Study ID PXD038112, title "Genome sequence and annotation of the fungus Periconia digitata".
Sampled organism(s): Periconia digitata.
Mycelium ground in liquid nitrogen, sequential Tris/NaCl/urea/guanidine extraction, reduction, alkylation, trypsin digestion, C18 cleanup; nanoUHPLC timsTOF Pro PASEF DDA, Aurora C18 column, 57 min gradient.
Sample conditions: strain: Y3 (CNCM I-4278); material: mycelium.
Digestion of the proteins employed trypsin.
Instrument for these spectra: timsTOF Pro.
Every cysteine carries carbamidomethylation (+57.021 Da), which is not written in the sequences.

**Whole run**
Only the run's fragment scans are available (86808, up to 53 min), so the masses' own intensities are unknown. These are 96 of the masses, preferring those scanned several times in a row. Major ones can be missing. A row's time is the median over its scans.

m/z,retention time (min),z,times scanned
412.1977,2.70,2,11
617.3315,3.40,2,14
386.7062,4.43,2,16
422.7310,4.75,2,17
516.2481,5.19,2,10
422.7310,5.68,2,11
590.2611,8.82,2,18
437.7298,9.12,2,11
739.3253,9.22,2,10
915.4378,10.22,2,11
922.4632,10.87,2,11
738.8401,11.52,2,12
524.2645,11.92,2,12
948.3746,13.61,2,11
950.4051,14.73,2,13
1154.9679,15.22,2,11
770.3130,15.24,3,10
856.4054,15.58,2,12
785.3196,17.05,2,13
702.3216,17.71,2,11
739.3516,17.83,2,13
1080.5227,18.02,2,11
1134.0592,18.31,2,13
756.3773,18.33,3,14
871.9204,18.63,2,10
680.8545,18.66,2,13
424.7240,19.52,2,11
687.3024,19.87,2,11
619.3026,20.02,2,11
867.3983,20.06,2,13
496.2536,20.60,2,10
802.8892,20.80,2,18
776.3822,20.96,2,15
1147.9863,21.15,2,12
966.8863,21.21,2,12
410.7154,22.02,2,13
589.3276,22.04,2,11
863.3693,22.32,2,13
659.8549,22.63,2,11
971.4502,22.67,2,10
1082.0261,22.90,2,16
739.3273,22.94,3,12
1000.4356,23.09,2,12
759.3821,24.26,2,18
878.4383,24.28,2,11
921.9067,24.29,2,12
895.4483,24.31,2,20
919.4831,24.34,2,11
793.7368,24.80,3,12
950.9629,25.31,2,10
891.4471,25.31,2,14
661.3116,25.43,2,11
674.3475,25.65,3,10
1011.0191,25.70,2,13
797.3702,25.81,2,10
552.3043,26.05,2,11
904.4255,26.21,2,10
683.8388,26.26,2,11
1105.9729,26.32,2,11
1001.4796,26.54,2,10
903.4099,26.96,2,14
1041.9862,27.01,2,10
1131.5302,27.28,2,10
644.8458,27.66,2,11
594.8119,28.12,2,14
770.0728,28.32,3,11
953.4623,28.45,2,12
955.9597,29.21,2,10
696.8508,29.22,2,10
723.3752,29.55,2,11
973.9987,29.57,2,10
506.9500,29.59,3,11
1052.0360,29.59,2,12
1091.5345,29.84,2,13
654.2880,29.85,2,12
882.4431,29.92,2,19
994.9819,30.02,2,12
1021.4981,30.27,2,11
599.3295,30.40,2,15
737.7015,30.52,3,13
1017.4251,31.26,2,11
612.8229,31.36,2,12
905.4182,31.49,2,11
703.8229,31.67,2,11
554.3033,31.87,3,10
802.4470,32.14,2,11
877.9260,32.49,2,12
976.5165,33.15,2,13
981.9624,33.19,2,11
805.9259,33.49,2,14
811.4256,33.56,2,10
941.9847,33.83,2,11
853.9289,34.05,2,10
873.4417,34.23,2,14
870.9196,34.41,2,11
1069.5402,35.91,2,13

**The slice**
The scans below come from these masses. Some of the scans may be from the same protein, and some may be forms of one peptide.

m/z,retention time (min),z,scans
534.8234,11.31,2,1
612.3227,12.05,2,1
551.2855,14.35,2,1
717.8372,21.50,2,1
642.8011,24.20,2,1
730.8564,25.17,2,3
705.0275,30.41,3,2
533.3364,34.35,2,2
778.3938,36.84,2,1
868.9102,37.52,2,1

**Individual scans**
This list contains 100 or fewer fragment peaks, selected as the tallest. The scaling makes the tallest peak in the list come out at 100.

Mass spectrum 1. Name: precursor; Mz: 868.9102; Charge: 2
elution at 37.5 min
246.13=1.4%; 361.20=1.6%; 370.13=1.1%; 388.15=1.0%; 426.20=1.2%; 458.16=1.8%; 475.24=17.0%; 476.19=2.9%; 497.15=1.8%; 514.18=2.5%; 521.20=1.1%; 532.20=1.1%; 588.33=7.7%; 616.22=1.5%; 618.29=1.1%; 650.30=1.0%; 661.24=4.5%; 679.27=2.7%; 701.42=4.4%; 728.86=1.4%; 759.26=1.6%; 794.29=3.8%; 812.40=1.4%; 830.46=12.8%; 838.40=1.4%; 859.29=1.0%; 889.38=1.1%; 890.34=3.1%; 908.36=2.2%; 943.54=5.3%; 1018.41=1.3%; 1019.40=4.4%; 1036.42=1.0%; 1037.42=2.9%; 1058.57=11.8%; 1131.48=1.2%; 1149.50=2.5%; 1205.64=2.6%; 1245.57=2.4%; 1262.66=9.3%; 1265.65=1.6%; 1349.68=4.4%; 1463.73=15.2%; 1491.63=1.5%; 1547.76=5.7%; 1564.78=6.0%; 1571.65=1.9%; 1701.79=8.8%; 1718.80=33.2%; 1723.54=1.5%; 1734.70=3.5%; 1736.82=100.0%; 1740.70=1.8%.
Shortlist:
* DGTNSGFDLELINDVK [0.99]
Peak labels: 588.33 -> y5+, 701.42 -> y6+, 830.46 -> y7+, 943.54 -> y8+, 1058.57 -> y9+, 1205.64 -> y10+, 1262.66 -> y11+, 1463.73 -> y13+, 1564.78 -> y14+, 388.15 -> b4+, 532.20 -> b6+, 679.27 -> b7+, 794.29 -> b8+, 1036.42 -> b10+, 1149.50 -> b11+, 1547.76 -> y14-NH3+, 370.13 -> b4-H2O+, 514.18 -> b6-H2O+, 890.34 -> b9-NH3+, 1018.41 -> b10-H2O+, 1019.40 -> b10-NH3+, 1131.48 -> b11-H2O+, 1736.82 -> p+

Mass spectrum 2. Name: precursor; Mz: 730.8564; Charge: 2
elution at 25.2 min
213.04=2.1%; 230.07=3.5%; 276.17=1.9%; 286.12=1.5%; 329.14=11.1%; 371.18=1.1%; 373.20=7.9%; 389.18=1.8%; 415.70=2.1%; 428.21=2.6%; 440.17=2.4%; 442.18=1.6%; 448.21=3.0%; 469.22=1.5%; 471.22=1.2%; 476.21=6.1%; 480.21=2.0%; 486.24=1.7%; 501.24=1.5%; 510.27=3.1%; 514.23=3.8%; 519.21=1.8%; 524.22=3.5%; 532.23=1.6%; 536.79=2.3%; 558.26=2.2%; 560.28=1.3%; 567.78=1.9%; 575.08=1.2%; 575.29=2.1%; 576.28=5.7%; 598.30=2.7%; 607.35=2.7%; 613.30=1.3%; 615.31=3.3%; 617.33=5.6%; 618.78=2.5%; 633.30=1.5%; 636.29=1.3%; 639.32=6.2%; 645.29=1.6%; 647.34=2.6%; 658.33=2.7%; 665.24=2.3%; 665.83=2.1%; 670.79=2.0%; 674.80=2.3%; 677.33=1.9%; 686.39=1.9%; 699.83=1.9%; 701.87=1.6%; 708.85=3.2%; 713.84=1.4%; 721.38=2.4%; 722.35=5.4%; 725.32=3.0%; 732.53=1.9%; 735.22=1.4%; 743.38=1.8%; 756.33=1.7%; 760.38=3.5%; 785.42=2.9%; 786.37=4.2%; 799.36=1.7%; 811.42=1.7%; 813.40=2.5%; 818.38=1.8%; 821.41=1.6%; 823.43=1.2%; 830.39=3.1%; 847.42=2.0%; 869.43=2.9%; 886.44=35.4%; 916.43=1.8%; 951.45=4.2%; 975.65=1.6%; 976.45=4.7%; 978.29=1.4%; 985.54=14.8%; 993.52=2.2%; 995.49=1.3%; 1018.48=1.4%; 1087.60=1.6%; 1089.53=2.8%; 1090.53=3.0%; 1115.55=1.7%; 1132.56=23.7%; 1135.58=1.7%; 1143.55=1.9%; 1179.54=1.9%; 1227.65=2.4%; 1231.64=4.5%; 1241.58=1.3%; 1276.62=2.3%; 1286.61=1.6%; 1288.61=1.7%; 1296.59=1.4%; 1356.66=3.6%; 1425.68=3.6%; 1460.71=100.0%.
Shortlist:
* DNVFVTQFHPEK [0.90]
Peak labels: 510.27 -> y4+, 886.44 -> y7+, 1132.56 -> y9+, 1231.64 -> y10+, 230.07 -> b2+, 329.14 -> b3+, 476.21 -> b4+, 575.29 -> b5+, 951.45 -> b8+, 639.32 -> y5-H2O+, 869.43 -> y7-NH3+, 1115.55 -> y9-NH3+, 558.26 -> b5-NH3+, 658.33 -> b6-H2O+, 786.37 -> b7-H2O+, 1296.59 -> b11-H2O+, 448.21 -> a4+, 722.35 -> p-NH3++, 1460.71 -> p+

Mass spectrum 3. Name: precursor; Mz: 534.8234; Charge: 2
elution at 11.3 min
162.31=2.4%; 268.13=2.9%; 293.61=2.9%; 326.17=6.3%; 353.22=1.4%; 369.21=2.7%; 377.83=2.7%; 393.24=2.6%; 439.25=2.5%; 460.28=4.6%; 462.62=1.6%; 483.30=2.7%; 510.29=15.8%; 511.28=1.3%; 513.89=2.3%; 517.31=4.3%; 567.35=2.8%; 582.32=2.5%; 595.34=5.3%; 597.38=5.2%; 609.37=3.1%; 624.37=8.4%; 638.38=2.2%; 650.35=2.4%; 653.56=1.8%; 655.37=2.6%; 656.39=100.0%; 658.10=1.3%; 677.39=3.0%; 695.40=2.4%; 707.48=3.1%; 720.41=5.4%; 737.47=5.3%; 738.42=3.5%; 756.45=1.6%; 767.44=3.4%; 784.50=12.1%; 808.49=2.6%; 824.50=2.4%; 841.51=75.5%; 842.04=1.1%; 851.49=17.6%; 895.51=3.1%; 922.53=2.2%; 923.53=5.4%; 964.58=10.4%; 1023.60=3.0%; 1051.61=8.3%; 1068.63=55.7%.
Shortlist:
* NLGKPVEIAK [0.99]
Peak labels: 460.28 -> y4+, 656.39 -> y6+, 784.50 -> y7+, 841.51 -> y8+, 609.37 -> b6+, 738.42 -> b7+, 851.49 -> b8+, 922.53 -> b9+, 638.38 -> y6-H2O+, 824.50 -> y8-NH3+, 268.13 -> b3-NH3+, 720.41 -> b7-H2O+, 439.25 -> PVEI internal, 510.29 -> PVEIA internal

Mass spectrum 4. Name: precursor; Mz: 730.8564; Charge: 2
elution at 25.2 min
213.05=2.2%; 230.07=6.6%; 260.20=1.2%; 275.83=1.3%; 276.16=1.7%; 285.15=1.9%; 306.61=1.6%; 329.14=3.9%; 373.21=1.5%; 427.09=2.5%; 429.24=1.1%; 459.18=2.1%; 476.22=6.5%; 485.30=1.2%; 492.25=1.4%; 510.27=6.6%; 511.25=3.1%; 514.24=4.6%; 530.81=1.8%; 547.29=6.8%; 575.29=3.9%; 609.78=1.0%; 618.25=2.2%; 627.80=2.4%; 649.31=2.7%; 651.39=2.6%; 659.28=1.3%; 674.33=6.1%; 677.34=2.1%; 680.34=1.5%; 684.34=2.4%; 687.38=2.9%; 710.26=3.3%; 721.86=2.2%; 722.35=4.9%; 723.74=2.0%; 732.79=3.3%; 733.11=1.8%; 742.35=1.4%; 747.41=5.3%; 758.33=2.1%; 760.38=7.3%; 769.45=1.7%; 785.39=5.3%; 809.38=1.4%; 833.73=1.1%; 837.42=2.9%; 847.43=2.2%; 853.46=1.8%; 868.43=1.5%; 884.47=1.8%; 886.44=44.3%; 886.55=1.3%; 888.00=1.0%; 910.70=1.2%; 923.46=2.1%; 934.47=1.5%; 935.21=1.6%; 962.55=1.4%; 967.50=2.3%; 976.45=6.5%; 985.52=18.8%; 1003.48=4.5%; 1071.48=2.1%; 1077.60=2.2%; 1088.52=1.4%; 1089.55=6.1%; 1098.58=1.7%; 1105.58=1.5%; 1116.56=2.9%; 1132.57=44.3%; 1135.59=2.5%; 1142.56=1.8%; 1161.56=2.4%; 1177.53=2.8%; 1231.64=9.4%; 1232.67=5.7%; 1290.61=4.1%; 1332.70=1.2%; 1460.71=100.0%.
The same precursor as scan 2 and at about the same time. The peaks in common include that scan's b2+, b3+, b4+, b5+, y4+, y7+, y9+ and y10+.
Shortlist:
* DNVFVTQFHPEK [0.99]
Peak labels: 276.16 -> y2+, 373.21 -> y3+, 510.27 -> y4+, 785.39 -> y6+, 886.44 -> y7+, 985.52 -> y8+, 1132.57 -> y9+, 1231.64 -> y10+, 230.07 -> b2+, 329.14 -> b3+, 476.22 -> b4+, 575.29 -> b5+, 1088.52 -> b9+, 492.25 -> y4-H2O+, 868.43 -> y7-H2O+, 967.50 -> y8-H2O+, 213.05 -> b2-NH3+, 459.18 -> b4-NH3+, 1071.48 -> b9-NH3+, 547.29 -> a5+, 721.86 -> p-H2O++, 722.35 -> p-NH3++, 1460.71 -> p+, 514.24 -> TQFH internal

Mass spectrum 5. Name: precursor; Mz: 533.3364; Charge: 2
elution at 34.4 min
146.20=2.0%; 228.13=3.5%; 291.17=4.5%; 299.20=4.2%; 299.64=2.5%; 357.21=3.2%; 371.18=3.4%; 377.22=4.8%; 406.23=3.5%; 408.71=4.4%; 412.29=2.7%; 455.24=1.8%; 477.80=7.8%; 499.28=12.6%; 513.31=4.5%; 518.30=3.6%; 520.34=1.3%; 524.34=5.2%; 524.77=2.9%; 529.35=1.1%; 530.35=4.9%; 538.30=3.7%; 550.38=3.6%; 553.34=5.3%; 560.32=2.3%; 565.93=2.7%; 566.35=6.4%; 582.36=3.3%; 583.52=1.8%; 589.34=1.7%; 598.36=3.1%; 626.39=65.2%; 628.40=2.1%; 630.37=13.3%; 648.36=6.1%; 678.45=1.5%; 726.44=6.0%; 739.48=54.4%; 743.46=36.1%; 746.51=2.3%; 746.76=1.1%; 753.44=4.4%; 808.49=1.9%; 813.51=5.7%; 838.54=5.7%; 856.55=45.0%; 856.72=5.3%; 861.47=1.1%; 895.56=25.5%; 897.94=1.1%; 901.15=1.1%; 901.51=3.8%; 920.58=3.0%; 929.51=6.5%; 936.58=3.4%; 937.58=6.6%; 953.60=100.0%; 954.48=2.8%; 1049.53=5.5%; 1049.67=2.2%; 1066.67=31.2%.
Shortlist:
* GLGVIPLQLR [0.98]
Peak labels: 626.39 -> y5+, 739.48 -> y6+, 838.54 -> y7+, 895.56 -> y8+, 228.13 -> b3+, 524.34 -> p-H2O++

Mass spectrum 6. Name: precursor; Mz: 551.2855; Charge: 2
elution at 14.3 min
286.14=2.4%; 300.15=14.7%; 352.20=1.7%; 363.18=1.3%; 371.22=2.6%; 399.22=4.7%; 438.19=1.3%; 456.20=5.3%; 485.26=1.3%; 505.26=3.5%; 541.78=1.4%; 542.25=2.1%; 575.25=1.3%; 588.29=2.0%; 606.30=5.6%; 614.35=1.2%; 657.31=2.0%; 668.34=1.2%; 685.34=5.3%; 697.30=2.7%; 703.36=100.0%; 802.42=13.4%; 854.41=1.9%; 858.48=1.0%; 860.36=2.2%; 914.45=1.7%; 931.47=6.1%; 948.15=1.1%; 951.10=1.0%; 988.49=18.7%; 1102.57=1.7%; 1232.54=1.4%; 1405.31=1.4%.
Shortlist:
* LGEVPTAADTK [0.99]
Peak labels: 363.18 -> y3+, 505.26 -> y5+, 606.30 -> y6+, 703.36 -> y7+, 802.42 -> y8+, 931.47 -> y9+, 988.49 -> y10+, 300.15 -> b3+, 399.22 -> b4+, 854.41 -> b9+, 588.29 -> y6-H2O+, 685.34 -> y7-H2O+, 914.45 -> y9-NH3+, 371.22 -> a4+, 286.14 -> GEV internal

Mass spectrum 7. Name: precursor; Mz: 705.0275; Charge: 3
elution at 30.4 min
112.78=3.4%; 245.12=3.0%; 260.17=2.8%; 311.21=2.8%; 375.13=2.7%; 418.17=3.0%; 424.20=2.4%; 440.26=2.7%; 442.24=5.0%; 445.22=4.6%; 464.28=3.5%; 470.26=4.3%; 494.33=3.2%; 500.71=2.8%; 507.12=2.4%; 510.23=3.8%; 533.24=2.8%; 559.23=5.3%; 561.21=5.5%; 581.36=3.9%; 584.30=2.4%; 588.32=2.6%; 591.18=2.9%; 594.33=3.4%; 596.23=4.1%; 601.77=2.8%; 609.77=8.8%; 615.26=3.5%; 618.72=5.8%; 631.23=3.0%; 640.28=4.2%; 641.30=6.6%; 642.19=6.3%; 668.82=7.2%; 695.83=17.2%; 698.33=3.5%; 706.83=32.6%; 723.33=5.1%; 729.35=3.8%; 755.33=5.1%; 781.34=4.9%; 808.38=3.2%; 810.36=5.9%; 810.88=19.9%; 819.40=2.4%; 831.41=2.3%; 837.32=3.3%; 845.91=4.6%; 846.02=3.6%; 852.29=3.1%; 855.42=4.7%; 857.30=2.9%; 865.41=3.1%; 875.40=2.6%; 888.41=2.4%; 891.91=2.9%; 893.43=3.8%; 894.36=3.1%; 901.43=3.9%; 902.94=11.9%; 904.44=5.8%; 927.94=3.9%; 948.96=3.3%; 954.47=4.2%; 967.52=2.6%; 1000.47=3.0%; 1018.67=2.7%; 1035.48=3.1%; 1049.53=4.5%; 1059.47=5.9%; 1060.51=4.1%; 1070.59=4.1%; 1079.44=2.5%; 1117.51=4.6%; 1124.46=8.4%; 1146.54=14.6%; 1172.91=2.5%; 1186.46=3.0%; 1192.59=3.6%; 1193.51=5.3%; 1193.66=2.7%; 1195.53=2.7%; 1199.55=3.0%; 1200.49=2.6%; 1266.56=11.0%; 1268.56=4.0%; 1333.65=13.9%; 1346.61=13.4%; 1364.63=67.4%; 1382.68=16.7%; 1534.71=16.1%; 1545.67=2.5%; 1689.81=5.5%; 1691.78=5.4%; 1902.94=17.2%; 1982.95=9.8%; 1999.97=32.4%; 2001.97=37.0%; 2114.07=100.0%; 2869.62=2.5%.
Shortlist:
* IPVIASSGAGNPGHFDEVFAK [0.90]
Peak labels: 464.28 -> y4+, 855.42 -> y7+, 1049.53 -> y9+, 1146.54 -> y10+, 723.33 -> y14++, 810.36 -> y16++, 845.91 -> y17++, 1902.94 -> y19+, 1999.97 -> y20+, 494.33 -> b5+, 581.36 -> b6+, 967.52 -> b11+, 893.43 -> y18-H2O++, 1982.95 -> y20-NH3+

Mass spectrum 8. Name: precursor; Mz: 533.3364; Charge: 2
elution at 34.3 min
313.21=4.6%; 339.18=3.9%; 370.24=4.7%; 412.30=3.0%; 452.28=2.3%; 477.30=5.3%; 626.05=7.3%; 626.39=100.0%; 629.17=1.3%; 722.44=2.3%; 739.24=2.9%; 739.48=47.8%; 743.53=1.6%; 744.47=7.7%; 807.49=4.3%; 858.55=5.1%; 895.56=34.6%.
Same precursor as scan 5 and at about the same time. The peaks in common include scan 5's y5+, y6+ and y8+.
Shortlist:
* GLGVIPLQLR [0.90]
Peak labels: 626.39 -> y5+, 739.48 -> y6+, 895.56 -> y8+, 722.44 -> y6-NH3+

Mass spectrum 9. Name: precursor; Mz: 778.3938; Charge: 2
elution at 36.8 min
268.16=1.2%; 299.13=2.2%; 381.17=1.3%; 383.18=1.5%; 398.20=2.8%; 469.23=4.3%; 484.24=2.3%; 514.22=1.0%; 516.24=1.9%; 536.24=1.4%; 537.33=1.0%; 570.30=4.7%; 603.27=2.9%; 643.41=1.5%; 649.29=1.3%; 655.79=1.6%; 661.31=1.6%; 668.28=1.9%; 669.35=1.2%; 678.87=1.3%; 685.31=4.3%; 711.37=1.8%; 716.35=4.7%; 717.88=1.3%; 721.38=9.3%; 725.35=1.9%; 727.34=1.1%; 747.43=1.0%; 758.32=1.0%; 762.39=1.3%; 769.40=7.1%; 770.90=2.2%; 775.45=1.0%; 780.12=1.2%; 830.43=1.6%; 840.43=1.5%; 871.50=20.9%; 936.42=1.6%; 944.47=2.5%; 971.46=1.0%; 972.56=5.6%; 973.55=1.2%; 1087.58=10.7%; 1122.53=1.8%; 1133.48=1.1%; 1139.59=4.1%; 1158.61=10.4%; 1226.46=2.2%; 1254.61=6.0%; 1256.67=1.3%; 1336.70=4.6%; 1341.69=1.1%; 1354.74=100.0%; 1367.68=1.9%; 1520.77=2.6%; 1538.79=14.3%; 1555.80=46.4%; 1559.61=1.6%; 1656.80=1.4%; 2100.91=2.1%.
Shortlist:
* NSPVADTPMLEILR [0.90]
Peak labels: 643.41 -> y5+, 871.50 -> y7+, 972.56 -> y8+, 1087.58 -> y9+, 1158.61 -> y10+, 1354.74 -> y12+, 721.38 -> y13++, 398.20 -> b4+, 469.23 -> b5+, 685.31 -> b7+, 669.35 -> y12-NH3++, 381.17 -> b4-NH3+, 668.28 -> b7-NH3+, 769.40 -> p-H2O++, 1555.80 -> p+, 484.24 -> PVADT internal

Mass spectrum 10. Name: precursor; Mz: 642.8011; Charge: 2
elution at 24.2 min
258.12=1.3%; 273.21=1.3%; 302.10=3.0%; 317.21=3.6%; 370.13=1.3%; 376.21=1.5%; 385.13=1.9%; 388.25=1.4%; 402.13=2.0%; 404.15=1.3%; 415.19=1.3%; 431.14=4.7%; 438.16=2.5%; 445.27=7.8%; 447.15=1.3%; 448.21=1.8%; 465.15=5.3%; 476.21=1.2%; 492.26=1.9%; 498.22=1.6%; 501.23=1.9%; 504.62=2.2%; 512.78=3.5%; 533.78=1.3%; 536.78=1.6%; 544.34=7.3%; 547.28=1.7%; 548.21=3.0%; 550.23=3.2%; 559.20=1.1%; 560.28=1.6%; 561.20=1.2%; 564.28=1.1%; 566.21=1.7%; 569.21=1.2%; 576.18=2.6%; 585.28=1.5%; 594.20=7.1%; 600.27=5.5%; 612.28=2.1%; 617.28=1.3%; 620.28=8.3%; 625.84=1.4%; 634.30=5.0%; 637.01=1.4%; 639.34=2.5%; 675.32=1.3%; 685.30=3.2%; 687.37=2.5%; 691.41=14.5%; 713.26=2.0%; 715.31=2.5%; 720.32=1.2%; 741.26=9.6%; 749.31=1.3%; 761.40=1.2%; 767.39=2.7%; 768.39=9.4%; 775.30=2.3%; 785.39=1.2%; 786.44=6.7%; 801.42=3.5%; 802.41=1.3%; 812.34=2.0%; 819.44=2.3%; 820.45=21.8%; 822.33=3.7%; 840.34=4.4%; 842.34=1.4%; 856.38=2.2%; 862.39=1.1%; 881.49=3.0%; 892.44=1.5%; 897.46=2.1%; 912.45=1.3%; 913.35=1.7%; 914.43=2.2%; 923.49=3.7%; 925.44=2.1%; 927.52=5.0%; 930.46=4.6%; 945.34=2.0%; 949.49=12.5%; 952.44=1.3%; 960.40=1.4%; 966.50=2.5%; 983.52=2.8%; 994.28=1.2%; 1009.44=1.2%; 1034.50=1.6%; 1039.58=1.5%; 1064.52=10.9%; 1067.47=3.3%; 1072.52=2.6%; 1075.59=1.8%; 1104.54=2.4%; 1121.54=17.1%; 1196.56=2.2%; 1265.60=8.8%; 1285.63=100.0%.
Shortlist:
* YGDEEFVGAVAK [0.99]
Peak labels: 317.21 -> y3+, 388.25 -> y4+, 445.27 -> y5+, 544.34 -> y6+, 691.41 -> y7+, 820.45 -> y8+, 949.49 -> y9+, 1064.52 -> y10+, 1121.54 -> y11+, 465.15 -> b4+, 594.20 -> b5+, 741.26 -> b6+, 840.34 -> b7+, 1067.47 -> b10+, 447.15 -> b4-H2O+, 576.18 -> b5-H2O+, 822.33 -> b7-H2O+, 812.34 -> a7+, 634.30 -> p-NH3++, 302.10 -> GDE internal, 431.14 -> GDEE internal

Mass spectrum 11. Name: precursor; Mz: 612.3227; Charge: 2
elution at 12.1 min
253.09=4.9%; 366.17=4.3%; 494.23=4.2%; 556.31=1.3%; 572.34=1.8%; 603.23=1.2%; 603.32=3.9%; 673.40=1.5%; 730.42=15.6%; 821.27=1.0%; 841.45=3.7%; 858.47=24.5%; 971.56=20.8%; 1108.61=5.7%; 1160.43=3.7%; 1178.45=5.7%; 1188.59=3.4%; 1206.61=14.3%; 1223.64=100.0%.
Shortlist:
* DHLQGTGQLVR [0.99]
Peak labels: 572.34 -> y5+, 673.40 -> y6+, 730.42 -> y7+, 858.47 -> y8+, 971.56 -> y9+, 1108.61 -> y10+, 253.09 -> b2+, 366.17 -> b3+, 494.23 -> b4+, 841.45 -> y8-NH3+, 603.32 -> p-H2O++, 1223.64 -> p+

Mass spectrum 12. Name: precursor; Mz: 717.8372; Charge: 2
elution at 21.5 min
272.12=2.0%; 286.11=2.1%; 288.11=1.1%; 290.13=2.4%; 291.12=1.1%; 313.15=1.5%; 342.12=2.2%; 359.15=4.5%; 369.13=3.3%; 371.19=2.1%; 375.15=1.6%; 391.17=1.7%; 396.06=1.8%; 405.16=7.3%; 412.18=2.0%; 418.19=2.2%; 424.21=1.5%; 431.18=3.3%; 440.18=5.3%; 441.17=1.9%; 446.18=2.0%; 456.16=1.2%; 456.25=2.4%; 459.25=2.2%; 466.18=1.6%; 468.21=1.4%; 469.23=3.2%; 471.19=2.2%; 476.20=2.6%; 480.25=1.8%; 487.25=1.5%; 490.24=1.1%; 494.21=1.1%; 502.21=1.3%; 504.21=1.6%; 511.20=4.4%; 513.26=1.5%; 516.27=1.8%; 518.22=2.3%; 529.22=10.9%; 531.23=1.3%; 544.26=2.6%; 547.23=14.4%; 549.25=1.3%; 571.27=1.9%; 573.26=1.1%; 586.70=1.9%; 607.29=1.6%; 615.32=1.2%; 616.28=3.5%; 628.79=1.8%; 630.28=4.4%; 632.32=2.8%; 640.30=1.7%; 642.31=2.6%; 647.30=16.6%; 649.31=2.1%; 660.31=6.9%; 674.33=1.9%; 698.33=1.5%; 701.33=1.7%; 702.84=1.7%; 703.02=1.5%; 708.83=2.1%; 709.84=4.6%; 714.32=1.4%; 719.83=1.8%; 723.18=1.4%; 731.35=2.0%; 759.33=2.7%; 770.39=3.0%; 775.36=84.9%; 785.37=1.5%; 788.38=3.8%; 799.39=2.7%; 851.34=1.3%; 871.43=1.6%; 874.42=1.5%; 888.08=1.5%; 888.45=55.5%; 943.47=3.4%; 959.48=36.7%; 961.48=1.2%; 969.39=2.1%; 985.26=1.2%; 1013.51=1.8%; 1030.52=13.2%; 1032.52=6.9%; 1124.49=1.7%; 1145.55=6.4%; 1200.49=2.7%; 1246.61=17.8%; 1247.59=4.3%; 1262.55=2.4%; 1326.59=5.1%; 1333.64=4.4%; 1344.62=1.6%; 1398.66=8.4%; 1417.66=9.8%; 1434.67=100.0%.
Shortlist:
* TSTDAALGAGMFHR [0.99]
Peak labels: 459.25 -> y3+, 647.30 -> y5+, 775.36 -> y7+, 888.45 -> y8+, 959.48 -> y9+, 480.25 -> y9++, 1030.52 -> y10+, 1145.55 -> y11+, 1246.61 -> y12+, 1333.64 -> y13+, 290.13 -> b3+, 405.16 -> b4+, 476.20 -> b5+, 547.23 -> b6+, 660.31 -> b7+, 788.38 -> b9+, 573.26 -> y4-NH3+, 630.28 -> y5-NH3+, 871.43 -> y8-NH3+, 1013.51 -> y10-NH3+, 272.12 -> b3-H2O+, 529.22 -> b6-H2O+, 642.31 -> b7-H2O+, 632.32 -> a7+, 708.83 -> p-H2O++, 1434.67 -> p+, 359.15 -> TDAA internal, 371.19 -> DAAL internal

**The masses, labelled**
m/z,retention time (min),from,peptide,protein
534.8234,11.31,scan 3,NLGKPVEIAK,Imidazole glycerol phosphate synthase hisHF (A0A9W4XN40)
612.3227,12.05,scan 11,DHLQGTGQLVR,Imidazole glycerol phosphate synthase hisHF (A0A9W4XN40)
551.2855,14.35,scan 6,LGEVPTAADTK,Imidazole glycerol phosphate synthase hisHF (A0A9W4XN40)
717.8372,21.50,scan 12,TSTDAALGAGMFHR,Imidazole glycerol phosphate synthase hisHF (A0A9W4XN40)
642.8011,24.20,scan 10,YGDEEFVGAVAK,Imidazole glycerol phosphate synthase hisHF (A0A9W4XN40)
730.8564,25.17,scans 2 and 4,DNVFVTQFHPEK,Imidazole glycerol phosphate synthase hisHF (A0A9W4XN40)
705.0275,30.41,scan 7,IPVIASSGAGNPGHFDEVFAK,Imidazole glycerol phosphate synthase hisHF (A0A9W4XN40)
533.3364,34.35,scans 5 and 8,GLGVIPLQLR,Imidazole glycerol phosphate synthase hisHF (A0A9W4XN40)
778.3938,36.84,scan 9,NSPVADTPMLEILR,Imidazole glycerol phosphate synthase hisHF (A0A9W4XN40)
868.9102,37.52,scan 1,DGTNSGFDLELINDVK,Imidazole glycerol phosphate synthase hisHF (A0A9W4XN40)

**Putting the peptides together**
- Scans 1, 2, 3, 4, 5, 6, 7, 8, 9, 10, 11 and 12: 10 peptides of Imidazole glycerol phosphate synthase hisHF (PDIGIT_LOCUS7626, A0A9W4XN40). These scans cover residues 138-147, 213-236, 257-267, 312-321, 341-354, 511-526, 531-565 and 575-585 of its 591 residues.